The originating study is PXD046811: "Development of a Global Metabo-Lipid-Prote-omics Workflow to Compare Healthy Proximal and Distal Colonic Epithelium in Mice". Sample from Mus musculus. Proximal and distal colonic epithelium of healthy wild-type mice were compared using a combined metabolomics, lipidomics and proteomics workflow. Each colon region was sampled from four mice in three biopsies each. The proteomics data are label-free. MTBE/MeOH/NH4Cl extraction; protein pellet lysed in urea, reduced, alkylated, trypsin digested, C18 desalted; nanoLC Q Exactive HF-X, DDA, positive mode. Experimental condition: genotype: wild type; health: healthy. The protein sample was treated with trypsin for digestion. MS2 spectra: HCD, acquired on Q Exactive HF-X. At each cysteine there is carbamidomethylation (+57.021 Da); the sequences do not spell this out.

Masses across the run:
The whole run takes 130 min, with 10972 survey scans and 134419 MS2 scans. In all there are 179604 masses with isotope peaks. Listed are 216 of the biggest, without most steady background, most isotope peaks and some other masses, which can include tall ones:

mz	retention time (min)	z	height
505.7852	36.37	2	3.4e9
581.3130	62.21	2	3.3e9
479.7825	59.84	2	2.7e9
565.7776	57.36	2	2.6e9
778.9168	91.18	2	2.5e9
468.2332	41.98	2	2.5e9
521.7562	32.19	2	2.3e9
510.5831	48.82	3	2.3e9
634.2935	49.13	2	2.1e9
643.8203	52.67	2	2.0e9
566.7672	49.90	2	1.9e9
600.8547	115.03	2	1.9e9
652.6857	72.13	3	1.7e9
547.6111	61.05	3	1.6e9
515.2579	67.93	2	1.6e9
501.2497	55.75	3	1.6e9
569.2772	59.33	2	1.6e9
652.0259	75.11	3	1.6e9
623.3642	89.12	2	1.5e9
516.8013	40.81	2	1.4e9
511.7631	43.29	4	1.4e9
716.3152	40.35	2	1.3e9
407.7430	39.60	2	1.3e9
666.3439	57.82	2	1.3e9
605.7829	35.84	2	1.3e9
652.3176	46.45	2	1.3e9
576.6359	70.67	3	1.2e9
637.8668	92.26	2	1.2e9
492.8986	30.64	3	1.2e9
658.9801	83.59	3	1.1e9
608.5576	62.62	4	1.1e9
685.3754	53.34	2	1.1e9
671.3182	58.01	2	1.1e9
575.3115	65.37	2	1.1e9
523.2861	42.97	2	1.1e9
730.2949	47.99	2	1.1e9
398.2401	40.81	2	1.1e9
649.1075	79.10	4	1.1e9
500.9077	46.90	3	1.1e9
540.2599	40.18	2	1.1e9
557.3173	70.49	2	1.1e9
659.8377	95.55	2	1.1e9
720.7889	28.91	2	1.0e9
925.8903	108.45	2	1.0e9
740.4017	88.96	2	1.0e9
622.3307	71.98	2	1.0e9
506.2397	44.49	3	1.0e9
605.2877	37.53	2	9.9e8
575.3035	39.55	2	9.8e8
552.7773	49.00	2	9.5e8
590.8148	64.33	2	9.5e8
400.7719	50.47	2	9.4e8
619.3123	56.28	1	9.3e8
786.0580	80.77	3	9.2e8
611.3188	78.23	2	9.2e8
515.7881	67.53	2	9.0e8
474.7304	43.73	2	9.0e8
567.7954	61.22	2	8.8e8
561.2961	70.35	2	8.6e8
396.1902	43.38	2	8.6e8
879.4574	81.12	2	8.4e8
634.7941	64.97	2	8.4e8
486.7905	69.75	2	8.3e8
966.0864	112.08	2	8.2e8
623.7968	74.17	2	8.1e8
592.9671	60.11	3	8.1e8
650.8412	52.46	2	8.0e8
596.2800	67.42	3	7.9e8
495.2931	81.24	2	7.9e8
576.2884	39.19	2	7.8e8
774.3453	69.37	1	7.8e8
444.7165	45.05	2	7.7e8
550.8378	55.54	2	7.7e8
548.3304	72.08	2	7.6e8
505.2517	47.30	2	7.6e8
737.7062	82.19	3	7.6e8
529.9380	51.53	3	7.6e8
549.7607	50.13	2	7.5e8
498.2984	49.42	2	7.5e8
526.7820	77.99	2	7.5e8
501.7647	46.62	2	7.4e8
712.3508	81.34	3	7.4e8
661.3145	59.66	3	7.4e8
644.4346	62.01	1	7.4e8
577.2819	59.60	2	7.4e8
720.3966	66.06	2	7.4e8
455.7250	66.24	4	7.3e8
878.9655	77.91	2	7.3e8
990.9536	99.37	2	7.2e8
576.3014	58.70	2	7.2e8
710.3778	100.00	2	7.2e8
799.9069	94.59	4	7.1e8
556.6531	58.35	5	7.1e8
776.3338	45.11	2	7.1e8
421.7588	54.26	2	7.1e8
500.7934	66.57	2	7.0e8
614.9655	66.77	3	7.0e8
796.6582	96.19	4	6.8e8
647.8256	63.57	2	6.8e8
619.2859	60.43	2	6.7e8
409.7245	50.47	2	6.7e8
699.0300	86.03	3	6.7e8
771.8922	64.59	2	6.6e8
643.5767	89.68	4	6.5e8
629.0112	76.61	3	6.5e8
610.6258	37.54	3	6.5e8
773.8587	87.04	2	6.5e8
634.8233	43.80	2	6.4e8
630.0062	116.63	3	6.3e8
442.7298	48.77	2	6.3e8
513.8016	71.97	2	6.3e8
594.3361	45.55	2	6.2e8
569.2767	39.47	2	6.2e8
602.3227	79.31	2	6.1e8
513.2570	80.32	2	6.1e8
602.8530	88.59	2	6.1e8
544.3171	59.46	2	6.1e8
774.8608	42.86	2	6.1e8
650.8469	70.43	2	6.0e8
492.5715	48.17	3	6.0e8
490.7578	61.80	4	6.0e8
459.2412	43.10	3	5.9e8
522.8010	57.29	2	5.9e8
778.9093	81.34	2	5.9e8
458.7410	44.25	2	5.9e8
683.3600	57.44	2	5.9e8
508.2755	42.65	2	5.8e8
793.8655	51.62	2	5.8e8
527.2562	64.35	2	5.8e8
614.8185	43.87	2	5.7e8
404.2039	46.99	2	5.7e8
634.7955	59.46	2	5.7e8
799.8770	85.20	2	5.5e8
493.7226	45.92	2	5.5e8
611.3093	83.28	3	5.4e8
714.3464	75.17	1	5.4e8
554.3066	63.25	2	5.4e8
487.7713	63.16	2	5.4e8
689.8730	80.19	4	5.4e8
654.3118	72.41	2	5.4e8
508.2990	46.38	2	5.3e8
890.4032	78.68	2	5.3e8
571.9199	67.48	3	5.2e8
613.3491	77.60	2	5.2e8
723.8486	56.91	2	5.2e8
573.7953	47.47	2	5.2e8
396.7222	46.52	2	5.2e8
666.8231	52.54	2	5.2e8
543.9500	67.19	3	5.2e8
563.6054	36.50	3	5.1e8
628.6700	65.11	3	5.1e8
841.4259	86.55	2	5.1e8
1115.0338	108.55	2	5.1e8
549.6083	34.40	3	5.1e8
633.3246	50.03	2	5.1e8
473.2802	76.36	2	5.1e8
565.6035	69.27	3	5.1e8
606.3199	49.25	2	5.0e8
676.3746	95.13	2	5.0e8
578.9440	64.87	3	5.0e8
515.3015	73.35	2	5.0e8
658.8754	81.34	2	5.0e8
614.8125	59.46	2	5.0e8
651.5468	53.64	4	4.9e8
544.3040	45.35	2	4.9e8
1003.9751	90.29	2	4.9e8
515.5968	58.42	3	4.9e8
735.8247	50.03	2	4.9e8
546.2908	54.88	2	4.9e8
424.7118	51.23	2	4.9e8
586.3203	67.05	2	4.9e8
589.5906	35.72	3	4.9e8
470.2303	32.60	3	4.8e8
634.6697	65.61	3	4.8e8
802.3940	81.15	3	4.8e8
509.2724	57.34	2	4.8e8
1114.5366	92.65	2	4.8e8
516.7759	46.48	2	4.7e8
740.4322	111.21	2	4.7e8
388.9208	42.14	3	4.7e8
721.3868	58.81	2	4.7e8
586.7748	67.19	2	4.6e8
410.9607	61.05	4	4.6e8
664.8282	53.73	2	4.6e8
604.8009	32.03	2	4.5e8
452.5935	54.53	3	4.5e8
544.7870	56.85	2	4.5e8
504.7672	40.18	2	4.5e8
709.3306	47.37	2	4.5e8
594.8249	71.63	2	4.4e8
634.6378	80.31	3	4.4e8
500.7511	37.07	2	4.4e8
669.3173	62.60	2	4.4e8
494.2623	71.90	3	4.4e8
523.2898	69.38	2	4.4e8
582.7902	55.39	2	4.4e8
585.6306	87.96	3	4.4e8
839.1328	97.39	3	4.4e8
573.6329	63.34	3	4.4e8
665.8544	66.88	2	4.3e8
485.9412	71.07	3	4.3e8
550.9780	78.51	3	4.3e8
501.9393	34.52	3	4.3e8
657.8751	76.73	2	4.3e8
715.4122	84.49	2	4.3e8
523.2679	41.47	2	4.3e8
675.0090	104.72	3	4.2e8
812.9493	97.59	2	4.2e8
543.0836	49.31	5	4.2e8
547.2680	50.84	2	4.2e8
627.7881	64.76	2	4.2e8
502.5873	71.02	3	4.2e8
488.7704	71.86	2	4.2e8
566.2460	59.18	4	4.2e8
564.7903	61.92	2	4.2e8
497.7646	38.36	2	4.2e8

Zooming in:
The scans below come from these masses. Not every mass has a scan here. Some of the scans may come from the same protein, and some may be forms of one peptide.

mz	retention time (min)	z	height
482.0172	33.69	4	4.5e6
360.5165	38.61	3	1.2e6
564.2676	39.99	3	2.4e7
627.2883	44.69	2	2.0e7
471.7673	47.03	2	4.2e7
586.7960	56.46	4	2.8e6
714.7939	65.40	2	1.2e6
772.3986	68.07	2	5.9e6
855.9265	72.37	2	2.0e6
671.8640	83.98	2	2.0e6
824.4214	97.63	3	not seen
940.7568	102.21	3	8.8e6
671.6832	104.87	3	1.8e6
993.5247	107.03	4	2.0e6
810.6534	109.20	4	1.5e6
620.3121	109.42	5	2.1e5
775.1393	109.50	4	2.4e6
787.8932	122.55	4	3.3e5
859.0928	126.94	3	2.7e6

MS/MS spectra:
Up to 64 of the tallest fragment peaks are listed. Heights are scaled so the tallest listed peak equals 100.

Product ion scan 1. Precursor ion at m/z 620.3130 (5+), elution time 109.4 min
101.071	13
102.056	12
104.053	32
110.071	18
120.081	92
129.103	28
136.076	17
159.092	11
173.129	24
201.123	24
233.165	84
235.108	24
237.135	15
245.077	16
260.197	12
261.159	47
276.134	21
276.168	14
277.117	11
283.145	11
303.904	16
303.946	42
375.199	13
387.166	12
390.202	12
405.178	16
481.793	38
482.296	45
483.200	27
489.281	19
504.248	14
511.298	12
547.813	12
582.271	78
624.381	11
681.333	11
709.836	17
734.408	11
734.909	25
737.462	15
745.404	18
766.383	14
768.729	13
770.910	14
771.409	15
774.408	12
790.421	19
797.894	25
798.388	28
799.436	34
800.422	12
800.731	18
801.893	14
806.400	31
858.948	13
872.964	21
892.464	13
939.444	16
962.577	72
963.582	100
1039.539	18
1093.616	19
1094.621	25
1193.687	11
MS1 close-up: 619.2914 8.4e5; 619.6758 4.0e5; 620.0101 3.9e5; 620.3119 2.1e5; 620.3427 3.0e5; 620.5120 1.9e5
Peak assignments:
y2	276.17
y4	489.28
y8	939.44
y12++	709.84
y13++	766.38
y14++	801.89
y21+++	806.40
b2	237.14
b4	483.20
b5	582.27
b6	681.33
immonium E	102.06
immonium M	104.05
immonium H	110.07
immonium F	120.08
Candidates:
1. HVMDVVDEELSKLALLDNHSSEFNVTR (fairly high, 90%)
From: Lon protease homolog, mitochondrial (Lonp1, Q8CGK3)
Probable second peptide in the scan: IFEFQVMPQLLNHLK [z=3] - y2 260.20, b2 261.16, b3 390.20, y4 511.30, y5 624.38, y6 737.46, y8 962.58, y9 1093.62

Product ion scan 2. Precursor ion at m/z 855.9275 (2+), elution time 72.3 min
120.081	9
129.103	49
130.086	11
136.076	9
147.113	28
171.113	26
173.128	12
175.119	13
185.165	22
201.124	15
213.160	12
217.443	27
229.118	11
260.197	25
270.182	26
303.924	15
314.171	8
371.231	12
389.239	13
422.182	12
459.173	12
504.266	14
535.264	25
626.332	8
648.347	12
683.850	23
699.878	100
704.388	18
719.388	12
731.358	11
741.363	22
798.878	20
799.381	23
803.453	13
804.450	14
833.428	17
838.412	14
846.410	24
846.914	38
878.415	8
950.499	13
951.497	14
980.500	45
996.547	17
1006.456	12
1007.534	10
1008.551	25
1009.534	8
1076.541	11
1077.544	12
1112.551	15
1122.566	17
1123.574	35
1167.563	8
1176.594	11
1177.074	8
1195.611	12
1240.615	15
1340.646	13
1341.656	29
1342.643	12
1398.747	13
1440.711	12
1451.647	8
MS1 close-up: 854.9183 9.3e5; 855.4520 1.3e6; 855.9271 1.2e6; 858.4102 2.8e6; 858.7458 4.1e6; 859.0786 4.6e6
Peak assignments:
y1	175.12
y3	422.18
y4	535.26
y5	648.35
y6	719.39
y7	833.43
y8	980.50
y10	1195.61
y14++	799.38
b2	171.11
b7	731.36
b8	878.42
b11	1176.59
parent-H2O++	846.91
immonium F	120.08
Candidates:
1. LGTDESKFNAILCSR (high, 99%)
From: Annexin A11 (Anxa11, P97384)

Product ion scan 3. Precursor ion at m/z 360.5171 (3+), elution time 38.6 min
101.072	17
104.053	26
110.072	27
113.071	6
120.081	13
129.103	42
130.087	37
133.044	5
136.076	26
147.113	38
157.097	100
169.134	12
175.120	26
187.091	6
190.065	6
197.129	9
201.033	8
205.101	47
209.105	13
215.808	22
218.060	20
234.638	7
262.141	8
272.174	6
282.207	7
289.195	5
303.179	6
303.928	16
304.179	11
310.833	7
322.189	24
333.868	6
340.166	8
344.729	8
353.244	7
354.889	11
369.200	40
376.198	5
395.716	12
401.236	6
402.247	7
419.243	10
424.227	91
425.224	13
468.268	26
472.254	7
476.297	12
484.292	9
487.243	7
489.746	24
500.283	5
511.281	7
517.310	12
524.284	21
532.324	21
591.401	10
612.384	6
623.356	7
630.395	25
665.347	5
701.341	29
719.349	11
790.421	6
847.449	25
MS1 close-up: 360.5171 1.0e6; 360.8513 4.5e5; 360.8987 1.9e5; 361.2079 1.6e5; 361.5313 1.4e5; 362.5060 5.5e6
Peak assignments:
y1	147.11
y2	262.14
y4	517.31
y5	630.40
y6	790.42
y6++	395.72
y7	847.45
y7++	424.23
y8++	489.75
y1-H2O	129.10
y1-NH3	130.09
y4-NH3	500.28
y5-H2O	612.38
a2	205.10
internal-IRVD	484.29
internal-GCIR	487.24
immonium M	104.05
immonium C(cam)	133.04
Candidates:
1. TMGCIRVDK (high, 99%)
From: AP-1 complex subunit beta-1 (Ap1b1, O35643) (or a close relative)

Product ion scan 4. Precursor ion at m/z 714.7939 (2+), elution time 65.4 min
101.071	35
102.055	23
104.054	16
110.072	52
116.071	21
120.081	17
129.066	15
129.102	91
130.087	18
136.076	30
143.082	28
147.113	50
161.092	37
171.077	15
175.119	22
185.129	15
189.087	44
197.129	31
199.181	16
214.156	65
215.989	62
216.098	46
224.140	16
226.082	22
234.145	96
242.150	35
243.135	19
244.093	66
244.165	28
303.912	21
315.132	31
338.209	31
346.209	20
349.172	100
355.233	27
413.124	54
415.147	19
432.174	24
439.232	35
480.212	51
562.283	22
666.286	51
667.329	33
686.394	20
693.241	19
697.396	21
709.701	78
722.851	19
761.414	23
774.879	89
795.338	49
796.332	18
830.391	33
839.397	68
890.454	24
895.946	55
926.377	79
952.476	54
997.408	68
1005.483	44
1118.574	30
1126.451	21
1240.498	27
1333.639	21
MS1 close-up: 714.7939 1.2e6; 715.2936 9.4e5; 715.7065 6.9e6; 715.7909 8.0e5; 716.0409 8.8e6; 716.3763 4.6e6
Peak assignments:
y1	147.11
y2	234.15
y3	349.17
y4	480.21
y5	666.29
y6	795.34
y7	926.38
y8	997.41
y9	1126.45
y10	1240.50
b2	189.09
b4	432.17
y1-H2O	129.10
y1-NH3	130.09
b2-H2O	171.08
b4-NH3	415.15
a2	161.09
internal-NEA	315.13
immonium E	102.06
immonium M	104.05
Candidates:
1. STNEAMEWMN(+0.98)SK (high, 99%)
From: Heat shock 70 kDa protein 4 (Hspa4, Q61316)

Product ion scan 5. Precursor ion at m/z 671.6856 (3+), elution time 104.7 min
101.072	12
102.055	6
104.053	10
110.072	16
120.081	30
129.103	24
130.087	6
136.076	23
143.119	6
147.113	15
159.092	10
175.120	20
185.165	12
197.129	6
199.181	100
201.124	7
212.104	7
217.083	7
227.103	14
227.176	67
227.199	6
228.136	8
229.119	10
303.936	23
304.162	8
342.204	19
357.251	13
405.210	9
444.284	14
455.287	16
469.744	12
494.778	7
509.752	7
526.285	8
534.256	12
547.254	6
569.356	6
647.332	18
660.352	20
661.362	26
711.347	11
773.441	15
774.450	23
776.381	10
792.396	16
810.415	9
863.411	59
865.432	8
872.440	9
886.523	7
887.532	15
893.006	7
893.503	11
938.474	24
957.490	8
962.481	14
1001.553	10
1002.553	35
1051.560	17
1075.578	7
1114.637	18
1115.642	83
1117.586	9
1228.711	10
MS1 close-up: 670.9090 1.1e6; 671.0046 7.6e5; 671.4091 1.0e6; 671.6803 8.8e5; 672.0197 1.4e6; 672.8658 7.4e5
Peak assignments:
y1	175.12
y2	304.16
y3	405.21
y4	534.26
y5	647.33
y6	776.38
y7	863.41
y8	962.48
y9	1075.58
b6	711.35
b7	810.42
b8	938.47
b8++	469.74
b9	1051.56
b9++	526.29
b7-H2O	792.40
internal-EIV	342.20
immonium Q	101.07
immonium E	102.06
immonium H	110.07
immonium F	120.08
Candidates:
1. FSHPEIVQLVSELETER (fairly high, 90%)
From: 5'-deoxynucleotidase HDDC2 (Hddc2, Q3SXD3)
Probable second peptide in the scan: IILDLISESPIK [z=2] - y1 147.11, b2 227.18, y3 357.25, y4 444.28, b4 455.29, y7 773.44, y8 886.52, y9 1001.55, y10 1114.64

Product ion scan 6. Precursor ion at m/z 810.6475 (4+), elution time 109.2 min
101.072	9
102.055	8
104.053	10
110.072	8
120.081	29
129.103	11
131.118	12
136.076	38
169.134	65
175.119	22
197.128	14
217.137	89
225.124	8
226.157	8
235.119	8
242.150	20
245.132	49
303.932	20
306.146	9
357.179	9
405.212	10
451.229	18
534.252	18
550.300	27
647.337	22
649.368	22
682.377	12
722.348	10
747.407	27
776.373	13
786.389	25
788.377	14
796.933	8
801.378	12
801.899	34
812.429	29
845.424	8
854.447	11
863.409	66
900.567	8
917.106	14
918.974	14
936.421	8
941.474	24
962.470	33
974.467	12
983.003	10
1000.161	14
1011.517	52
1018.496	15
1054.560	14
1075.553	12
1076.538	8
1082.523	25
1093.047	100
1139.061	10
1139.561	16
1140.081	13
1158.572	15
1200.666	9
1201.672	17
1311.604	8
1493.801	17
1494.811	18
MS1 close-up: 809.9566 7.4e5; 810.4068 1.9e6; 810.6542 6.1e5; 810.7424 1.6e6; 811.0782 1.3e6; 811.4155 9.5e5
Peak assignments:
y1	175.12
y3	405.21
y4	534.25
y5	647.34
y6	776.37
y7	863.41
y8	962.47
y9	1075.55
b2	242.15
b3	357.18
b18++	1018.50
b19++	1082.52
b20++	1139.06
y14-H2O++	812.43
b2-NH3	225.12
immonium Q	101.07
immonium E	102.06
immonium H	110.07
immonium F	120.08
immonium Y	136.08
b20++ isotope	1139.56
Candidates:
1. LQDFYDSTAGKFSHPEIVQLVSELETER as its M+1 isotope (medium, 80%)
2. LQDFYDSTAGKFSHPEIVQ(+0.98)LVSELETER (very low, 5%)
Either deamidation, or the instrument picked a heavier isotope.
From: 5'-deoxynucleotidase HDDC2 (Hddc2, Q3SXD3)

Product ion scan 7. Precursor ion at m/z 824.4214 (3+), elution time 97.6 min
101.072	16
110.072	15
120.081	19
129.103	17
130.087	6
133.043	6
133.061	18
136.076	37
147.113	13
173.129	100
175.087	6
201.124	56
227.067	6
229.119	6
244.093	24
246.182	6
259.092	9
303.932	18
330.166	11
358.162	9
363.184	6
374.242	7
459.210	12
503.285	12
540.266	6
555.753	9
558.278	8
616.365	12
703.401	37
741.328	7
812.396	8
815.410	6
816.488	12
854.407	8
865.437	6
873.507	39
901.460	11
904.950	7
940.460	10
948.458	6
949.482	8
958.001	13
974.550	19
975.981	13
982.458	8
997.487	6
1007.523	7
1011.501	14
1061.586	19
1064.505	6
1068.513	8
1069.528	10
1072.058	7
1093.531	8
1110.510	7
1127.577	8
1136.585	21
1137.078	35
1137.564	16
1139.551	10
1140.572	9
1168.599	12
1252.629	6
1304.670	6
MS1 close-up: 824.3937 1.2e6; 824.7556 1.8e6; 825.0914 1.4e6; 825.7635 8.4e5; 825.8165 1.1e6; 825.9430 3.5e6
Peak assignments:
y8	1011.50
y17++	1007.52
y18++	1072.06
y7-H2O	865.44
b20-NH3++	1140.57
immonium Q	101.07
immonium F	120.08
immonium Y	136.08
Candidates:
1. SQLEELEALFAKTQYPDVYAR (low, 55%)
From: Cone-rod homeobox protein (Crx, O54751), if the peptide is right

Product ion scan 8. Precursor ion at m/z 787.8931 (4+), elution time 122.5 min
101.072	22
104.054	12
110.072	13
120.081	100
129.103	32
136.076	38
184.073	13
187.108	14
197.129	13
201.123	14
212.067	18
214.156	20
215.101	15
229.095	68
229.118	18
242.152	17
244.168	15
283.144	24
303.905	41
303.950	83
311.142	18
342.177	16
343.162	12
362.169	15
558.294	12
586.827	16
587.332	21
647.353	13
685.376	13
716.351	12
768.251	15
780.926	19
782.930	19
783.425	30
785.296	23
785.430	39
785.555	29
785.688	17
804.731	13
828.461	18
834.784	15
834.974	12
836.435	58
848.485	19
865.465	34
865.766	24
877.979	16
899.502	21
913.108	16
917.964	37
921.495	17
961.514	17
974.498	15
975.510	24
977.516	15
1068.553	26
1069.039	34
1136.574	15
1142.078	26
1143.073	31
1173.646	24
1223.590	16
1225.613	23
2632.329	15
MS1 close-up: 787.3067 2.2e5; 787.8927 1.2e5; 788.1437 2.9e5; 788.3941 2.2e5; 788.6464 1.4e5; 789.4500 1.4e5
Peak assignments:
y4++	283.14
y14++	836.44
y15++	917.96
y16++	974.50
y18++	1068.55
y20++	1223.59
b2	229.10
b3	342.18
b19++	1142.08
b2-NH3	212.07
internal-NID	343.16
immonium M	104.05
immonium H	110.07
immonium F	120.08
immonium Y	136.08
Candidates:
1. NNIDVFYFSTLYPLHVLFVEDGKM(+15.99)DR (fairly high, 90%)
From: AP-1 complex subunit beta-1 (Ap1b1, O35643)

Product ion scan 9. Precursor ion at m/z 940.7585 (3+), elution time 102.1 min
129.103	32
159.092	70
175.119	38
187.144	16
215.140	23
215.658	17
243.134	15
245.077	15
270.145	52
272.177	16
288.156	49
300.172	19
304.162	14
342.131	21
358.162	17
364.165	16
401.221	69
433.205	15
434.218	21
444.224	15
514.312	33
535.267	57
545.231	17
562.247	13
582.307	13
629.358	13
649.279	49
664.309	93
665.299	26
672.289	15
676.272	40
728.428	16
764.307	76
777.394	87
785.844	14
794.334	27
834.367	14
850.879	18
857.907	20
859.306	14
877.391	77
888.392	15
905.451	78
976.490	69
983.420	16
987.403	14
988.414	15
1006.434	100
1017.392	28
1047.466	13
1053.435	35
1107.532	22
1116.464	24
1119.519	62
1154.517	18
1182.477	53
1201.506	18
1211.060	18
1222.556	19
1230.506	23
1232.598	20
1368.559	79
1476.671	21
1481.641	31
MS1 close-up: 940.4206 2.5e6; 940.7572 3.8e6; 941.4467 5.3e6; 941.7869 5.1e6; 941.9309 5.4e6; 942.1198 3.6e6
Peak assignments:
y1	175.12
y2	304.16
y3	433.21
y4	562.25
y5	649.28
y6	764.31
y7	877.39
y8	1006.43
y9	1119.52
y10	1232.60
y12	1476.67
b5	545.23
b6	676.27
b9	1017.39
b10	1116.46
b11	1230.51
b14++	794.33
b15++	850.88
y8-H2O	988.41
internal-PDE	342.13
internal-IDE	358.16
Candidates:
1. GRESDMPDEVNIDELLELDSEEER as its M+1 isotope (high, 99%)
From: Protein phosphatase 1 regulatory subunit 14A (Ppp1r14a, Q91VC7)

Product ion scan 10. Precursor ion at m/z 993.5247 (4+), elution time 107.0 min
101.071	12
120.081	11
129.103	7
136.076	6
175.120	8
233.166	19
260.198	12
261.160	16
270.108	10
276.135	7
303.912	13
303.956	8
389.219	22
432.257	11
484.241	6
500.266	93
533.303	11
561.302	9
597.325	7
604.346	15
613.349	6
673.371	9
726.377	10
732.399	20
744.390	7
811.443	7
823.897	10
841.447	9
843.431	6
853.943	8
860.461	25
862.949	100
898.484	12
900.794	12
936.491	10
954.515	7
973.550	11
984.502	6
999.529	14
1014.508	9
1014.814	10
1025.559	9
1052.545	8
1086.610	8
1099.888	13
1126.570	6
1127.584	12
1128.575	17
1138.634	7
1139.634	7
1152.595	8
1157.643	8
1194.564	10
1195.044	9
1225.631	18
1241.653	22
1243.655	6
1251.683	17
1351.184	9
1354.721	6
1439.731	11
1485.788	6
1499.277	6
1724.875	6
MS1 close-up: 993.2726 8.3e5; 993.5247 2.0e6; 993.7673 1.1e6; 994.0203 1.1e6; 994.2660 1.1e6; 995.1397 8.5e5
Peak assignments:
y1	175.12
y4	432.26
y5	533.30
y6	604.35
y7	732.40
y8	860.46
y9	973.55
y10	1086.61
y11	1157.64
y23++	1251.68
b7	841.45
b8	954.52
b9	1025.56
b10	1138.63
b24++	1351.18
y8-NH3	843.43
y11-H2O	1139.63
b13-H2O++	726.38
immonium Q	101.07
Candidates:
1. LKENDQILAIN(+0.98)DTPLDQNISHQQAIALLQQATGSLR (low, 60%)
2. LKENDQILAINDTPLDQNISHQQAIALLQQATGSLR as its M+1 isotope (very low, 10%)
3. LKENDQILAINDTPLDQN(+0.98)ISHQQAIALLQQATGSLR (very low, 5%)
From: InaD-like protein (Patj, Q63ZW7), if the peptide is right

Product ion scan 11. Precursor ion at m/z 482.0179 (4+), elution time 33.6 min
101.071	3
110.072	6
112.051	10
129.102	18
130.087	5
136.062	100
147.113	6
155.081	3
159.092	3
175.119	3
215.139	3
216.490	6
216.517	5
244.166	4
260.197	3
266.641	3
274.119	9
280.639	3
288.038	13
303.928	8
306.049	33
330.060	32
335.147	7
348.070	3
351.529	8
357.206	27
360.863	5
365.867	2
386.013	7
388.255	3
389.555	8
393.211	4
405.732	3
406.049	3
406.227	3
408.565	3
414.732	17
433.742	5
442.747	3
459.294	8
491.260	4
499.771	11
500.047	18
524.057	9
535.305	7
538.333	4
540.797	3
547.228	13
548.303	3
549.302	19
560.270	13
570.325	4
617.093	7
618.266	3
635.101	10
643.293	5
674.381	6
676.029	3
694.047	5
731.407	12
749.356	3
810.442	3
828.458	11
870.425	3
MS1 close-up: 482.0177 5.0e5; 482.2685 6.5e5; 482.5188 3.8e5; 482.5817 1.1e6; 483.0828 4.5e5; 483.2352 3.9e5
Peak assignments:
y1	147.11
y2	260.20
y3	388.26
y4	459.29
y6	674.38
y7	731.41
y8	828.46
y8++	414.73
b4	560.27
b4++	280.64
b6++	393.21
b7++	442.75
b8++	499.77
b9++	549.30
y1-H2O	129.10
y1-NH3	130.09
y5-NH3	570.33
y7-H2O++	357.21
y8-H2O	810.44
y8-H2O++	405.73
b7-H2O++	433.74
b8-NH3++	491.26
internal-PKVNV	538.33
immonium Q	101.07
immonium H	110.07
Candidates:
1. HREHPKVNVPGSQAQLK (high, 99%)
From: Nucleobindin-1 (Nucb1, Q02819)

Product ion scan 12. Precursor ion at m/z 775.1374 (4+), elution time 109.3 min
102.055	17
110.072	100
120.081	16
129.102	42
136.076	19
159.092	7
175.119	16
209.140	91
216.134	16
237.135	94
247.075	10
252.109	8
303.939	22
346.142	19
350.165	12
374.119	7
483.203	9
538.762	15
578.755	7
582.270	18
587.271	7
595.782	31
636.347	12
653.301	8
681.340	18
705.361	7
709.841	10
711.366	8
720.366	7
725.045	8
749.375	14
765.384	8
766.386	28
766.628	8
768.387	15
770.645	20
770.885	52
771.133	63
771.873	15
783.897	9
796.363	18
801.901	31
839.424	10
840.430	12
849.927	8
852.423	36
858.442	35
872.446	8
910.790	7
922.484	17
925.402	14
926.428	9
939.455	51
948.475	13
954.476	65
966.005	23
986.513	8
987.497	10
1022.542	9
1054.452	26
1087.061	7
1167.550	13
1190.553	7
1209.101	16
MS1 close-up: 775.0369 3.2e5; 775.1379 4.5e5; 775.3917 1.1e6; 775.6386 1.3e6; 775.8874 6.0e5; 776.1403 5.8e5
The same neutral mass as scan 1, in a different charge state and at about the same time. Recurring here: that scan's b2, b4, b5, b6, y8, y12++, y13++ and y14++.
Peak assignments:
y1	175.12
y5	636.35
y6	765.38
y7	852.42
y8	939.46
y9++	538.76
y10	1190.55
y10++	595.78
y11++	653.30
y12++	709.84
y13++	766.39
y14++	801.90
y15++	858.44
y16++	922.48
y17++	966.01
y18++	1022.54
y19++	1087.06
y19+++	725.05
y21++	1209.10
y22+++	839.42
y23+++	872.45
y24+++	910.79
y26+++	987.50
b2	237.14
b4	483.20
b5	582.27
b6	681.34
b7	796.36
b8	925.40
b9	1054.45
b10	1167.55
b14++	783.90
b15++	840.43
b19+++	720.37
b20+++	749.38
y10-NH3++	587.27
y15-NH3++	849.93
b3-H2O	350.17
a2	209.14
parent-H2O++++	770.65
parent-NH3++++	770.89
internal-SK	216.13
internal-MD	247.08
internal-NH	252.11
internal-VMD	346.14
internal-DEE	374.12
immonium E	102.06
immonium H	110.07
immonium F	120.08
parent-NH3++++ isotope	771.13
Candidates:
1. HVMDVVDEELSKLALLDNHSSEFNVTR (high, 99%)
From: Lon protease homolog, mitochondrial (Lonp1, Q8CGK3)

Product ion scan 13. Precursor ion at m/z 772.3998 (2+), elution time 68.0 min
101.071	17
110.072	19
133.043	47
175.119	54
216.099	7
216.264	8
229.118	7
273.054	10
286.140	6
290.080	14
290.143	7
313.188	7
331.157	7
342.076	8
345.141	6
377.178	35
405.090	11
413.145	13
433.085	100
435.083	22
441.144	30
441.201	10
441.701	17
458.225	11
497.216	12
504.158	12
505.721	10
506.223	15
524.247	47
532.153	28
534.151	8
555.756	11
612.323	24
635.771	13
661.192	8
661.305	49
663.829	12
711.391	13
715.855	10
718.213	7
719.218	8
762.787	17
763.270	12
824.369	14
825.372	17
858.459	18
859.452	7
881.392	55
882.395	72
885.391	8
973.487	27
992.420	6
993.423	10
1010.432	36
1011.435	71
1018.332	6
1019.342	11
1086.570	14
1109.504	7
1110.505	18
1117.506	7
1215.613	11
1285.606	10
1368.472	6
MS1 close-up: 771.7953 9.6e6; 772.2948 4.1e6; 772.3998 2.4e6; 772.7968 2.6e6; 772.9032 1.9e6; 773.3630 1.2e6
Peak assignments:
y1	175.12
y5	612.32
y6	711.39
y7	858.46
y8	973.49
y9	1086.57
y10	1215.61
y12++	715.86
b4	458.23
y11-NH3++	663.83
b4-NH3	441.20
immonium Q	101.07
immonium H	110.07
Candidates:
1. LSQELDFVSHNVR (high, 99%)
From: Nucleobindin-1 (Nucb1, Q02819)

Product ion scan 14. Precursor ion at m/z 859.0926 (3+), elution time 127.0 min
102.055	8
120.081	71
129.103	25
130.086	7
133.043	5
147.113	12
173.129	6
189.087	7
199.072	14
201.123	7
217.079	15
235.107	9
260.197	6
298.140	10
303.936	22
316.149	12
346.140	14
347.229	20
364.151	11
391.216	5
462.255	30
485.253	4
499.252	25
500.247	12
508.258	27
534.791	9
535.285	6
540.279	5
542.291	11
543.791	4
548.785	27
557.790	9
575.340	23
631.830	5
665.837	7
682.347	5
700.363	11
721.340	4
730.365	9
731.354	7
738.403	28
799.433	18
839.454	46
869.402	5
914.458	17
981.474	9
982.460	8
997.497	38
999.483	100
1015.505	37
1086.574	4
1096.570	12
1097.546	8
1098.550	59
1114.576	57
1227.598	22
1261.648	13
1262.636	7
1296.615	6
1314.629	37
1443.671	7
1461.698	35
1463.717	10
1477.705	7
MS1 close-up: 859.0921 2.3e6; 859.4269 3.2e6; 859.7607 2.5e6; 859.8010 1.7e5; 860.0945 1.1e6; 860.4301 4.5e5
Peak assignments:
y1	147.11
y2	260.20
y3	347.23
y4	462.26
y5	575.34
y6	738.40
y7	839.45
y8	999.48
y8++	500.25
y9	1098.55
y10	1227.60
y11	1314.63
y12	1461.70
y12++	731.35
b5	542.29
b7	700.36
b8	799.43
b9	914.46
b10	1015.51
b10++	508.26
b11	1114.58
b11++	557.79
b12	1261.65
b14	1477.71
y1-H2O	129.10
y1-NH3	130.09
y8-H2O	981.47
y8-NH3	982.46
y11-H2O	1296.62
y12-H2O	1443.67
b7-H2O	682.35
b8-H2O++	391.22
b10-H2O	997.50
b10-H2O++	499.25
b11-H2O	1096.57
b11-NH3	1097.55
b11-H2O++	548.79
b13-H2O++	665.84
b14-H2O++	730.37
a11	1086.57
internal-TV-CO	173.13
internal-TV	201.12
internal-FS	235.11
internal-TVD-H2O	298.14
internal-TVD	316.15
internal-FSE-H2O	346.14
internal-FSE	364.15
immonium E	102.06
immonium F	120.08
immonium C(cam)	133.04
Candidates:
1. KVNAEGTVDTVFSEVCTYLDSLK (high, 99%)
From: Adenylate kinase isoenzyme 1 (Ak1, Q9R0Y5)

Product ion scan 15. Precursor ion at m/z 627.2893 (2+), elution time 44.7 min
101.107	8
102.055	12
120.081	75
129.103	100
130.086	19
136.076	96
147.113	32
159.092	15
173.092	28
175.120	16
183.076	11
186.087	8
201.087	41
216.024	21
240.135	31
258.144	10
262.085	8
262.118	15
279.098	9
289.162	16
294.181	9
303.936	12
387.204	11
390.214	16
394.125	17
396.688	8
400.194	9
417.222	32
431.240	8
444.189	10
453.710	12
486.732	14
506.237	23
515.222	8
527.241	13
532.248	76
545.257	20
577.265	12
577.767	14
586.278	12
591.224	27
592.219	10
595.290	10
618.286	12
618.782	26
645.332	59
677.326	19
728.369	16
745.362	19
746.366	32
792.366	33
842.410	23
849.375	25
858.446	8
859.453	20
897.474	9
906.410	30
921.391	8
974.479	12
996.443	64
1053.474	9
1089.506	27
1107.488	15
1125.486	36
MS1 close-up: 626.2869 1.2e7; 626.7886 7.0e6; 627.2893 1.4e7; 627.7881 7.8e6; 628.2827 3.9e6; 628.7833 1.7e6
Peak assignments:
y1	147.11
y3	390.21
y6	677.33
y8	849.38
y9	996.44
y10	1125.49
b2	258.14
b5	577.27
b9	921.39
y1-H2O	129.10
y1-NH3	130.09
b2-H2O	240.14
b3-H2O	387.20
a1	101.11
parent-H2O++	618.29
parent-NH3++	618.78
immonium E	102.06
immonium F	120.08
immonium W	159.09
Candidates:
1. KEFGDTGEGWK (fairly high, 90%)
From: Nucleobindin-1 (Nucb1, Q02819)
Probable second peptide in the scan: EAFNM(+15.99)IDQNR [z=2] - y1 175.12, b2 201.09, y2 289.16, y3 417.22, y4 532.25, y5 645.33, y6 792.37, y7 906.41, y8 1053.47

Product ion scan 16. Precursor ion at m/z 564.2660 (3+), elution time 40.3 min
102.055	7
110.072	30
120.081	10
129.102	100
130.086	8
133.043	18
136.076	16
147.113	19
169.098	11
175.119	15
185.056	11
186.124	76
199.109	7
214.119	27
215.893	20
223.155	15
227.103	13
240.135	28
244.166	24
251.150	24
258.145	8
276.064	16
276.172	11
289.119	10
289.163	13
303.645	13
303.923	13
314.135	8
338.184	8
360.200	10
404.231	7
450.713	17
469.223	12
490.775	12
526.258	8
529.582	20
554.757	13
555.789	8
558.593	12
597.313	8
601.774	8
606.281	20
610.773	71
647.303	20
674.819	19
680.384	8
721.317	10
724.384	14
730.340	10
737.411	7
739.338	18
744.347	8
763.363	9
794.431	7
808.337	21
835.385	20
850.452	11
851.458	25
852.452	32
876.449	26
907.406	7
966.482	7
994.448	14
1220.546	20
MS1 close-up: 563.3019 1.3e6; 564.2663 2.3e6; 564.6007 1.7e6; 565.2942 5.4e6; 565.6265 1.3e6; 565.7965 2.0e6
Peak assignments:
y1	175.12
y2	338.18
y3	469.22
y4	606.28
y4++	303.65
y5	721.32
y6	808.34
y7	907.41
y8	994.45
y10	1220.55
y10++	610.77
y11++	674.82
y12++	739.34
b2	214.12
y10-H2O++	601.77
y12-H2O++	730.34
a2	186.12
parent-NH3+++	558.59
internal-PES	314.14
immonium E	102.06
immonium H	110.07
immonium Y	136.08
Candidates:
1. NVEKPESVSDHMYR (high, 99%)
From: 5'-deoxynucleotidase HDDC2 (Hddc2, Q3SXD3)

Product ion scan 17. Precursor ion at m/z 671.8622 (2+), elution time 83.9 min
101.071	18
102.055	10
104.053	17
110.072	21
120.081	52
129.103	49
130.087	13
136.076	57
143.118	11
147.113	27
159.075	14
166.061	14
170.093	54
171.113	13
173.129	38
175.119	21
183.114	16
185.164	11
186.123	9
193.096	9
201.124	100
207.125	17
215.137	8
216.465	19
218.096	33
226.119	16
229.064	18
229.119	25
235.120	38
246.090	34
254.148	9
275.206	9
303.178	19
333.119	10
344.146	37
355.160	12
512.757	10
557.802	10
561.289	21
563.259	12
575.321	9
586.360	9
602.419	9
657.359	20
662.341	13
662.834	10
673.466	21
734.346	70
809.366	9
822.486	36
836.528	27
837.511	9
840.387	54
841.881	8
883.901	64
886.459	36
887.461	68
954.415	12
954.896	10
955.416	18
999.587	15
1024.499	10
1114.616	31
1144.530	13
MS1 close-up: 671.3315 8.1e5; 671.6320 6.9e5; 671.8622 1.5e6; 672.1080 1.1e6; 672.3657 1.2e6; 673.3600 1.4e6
Peak assignments:
y1	147.11
y2	275.21
y5	602.42
y6	673.47
y7	836.53
y8	999.59
y9	1114.62
y9++	557.80
b2	229.12
b3	344.15
y1-H2O	129.10
y1-NH3	130.09
a2	201.12
immonium Y	136.08
Candidates:
1. DLDYYATLLKK (fairly high, 90%)
From: AP-1 complex subunit beta-1 (Ap1b1, O35643)

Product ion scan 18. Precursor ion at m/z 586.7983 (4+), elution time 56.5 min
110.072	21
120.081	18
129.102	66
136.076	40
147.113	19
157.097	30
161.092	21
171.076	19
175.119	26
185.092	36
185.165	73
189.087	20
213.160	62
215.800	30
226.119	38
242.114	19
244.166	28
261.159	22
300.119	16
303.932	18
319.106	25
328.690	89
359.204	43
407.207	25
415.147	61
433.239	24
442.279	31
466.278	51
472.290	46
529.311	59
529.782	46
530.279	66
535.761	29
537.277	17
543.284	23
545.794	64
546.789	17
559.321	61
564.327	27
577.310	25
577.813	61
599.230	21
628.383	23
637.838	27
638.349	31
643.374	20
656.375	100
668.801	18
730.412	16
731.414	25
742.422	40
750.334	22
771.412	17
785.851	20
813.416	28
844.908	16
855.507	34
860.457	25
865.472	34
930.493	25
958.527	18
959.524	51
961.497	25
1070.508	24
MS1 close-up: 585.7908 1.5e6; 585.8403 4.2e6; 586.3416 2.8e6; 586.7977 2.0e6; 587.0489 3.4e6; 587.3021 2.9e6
Peak assignments:
y1	175.12
y3	359.20
y4	472.29
y5	559.32
y6	656.38
y6++	328.69
y10	1070.51
y10++	535.76
b5	564.33
b8	865.47
b8++	433.24
b10++	545.79
b12++	637.84
b16++	844.91
b6-H2O	643.37
b10-NH3++	537.28
internal-PSD	300.12
internal-PSDD	415.15
internal-PSPSDD	599.23
immonium H	110.07
immonium F	120.08
Candidates:
1. GLHKQPGFPQPSPSDDPSLSPR (fairly high, 90%)
From: Protein phosphatase 1 regulatory subunit 14A (Ppp1r14a, Q91VC7)

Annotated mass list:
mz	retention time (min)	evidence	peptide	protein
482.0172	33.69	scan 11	HREHPKVNVPGSQAQLK	Nucb1
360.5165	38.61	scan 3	TMGCIRVDK	Ap1b1 (or a close relative)
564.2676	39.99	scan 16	NVEKPESVSDHMYR	Hddc2
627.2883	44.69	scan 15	KEFGDTGEGWK	Nucb1
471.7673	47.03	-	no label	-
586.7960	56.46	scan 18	GLHKQPGFPQPSPSDDPSLSPR	Ppp1r14a
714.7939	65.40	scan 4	STNEAMEWMN(+0.98)SK	Hspa4
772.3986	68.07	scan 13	LSQELDFVSHNVR	Nucb1
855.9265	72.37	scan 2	LGTDESKFNAILCSR	Anxa11
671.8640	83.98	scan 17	DLDYYATLLKK	Ap1b1
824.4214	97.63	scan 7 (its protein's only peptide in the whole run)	SQLEELEALFAKTQYPDVYAR (uncertain)	Crx, if the peptide is right (rests on one peptide)
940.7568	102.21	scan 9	GRESDMPDEVNIDELLELDSEEER as its M+1 isotope	Ppp1r14a
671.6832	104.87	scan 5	FSHPEIVQLVSELETER	Hddc2
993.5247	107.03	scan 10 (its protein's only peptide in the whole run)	LKENDQILAIN(+0.98)DTPLDQNISHQQAIALLQQATGSLR (uncertain)	Patj, if the peptide is right (rests on one peptide)
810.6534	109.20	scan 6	LQDFYDSTAGKFSHPEIVQLVSELETER as its M+1 isotope (uncertain)	Hddc2
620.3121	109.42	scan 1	HVMDVVDEELSKLALLDNHSSEFNVTR	Lonp1
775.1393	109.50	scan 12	HVMDVVDEELSKLALLDNHSSEFNVTR	Lonp1
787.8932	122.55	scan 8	NNIDVFYFSTLYPLHVLFVEDGKM(+15.99)DR	Ap1b1
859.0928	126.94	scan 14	KVNAEGTVDTVFSEVCTYLDSLK	Ak1

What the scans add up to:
- Scans 3, 8 and 17: 3 peptides of AP-1 complex subunit beta-1 (Ap1b1, O35643). These scans cover residues 109-117, 273-283 and 815-840 of its 943 residues. 1 of the peptides could also come from a close relative.
- Scans 5, 6 and 16: 3 peptides of 5'-deoxynucleotidase HDDC2 (Hddc2, Q3SXD3). These scans cover residues 34-47 and 159-186 of its 199 residues.
- Scans 9 and 18: 2 peptides of Protein phosphatase 1 regulatory subunit 14A (Ppp1r14a, Q91VC7). These scans cover residues 66-89 and 117-138 of its 147 residues.
- Scans 11, 13 and 15: 3 peptides of Nucleobindin-1 (Nucb1, Q02819). These scans cover residues 84-96, 212-228 and 323-333 of its 459 residues.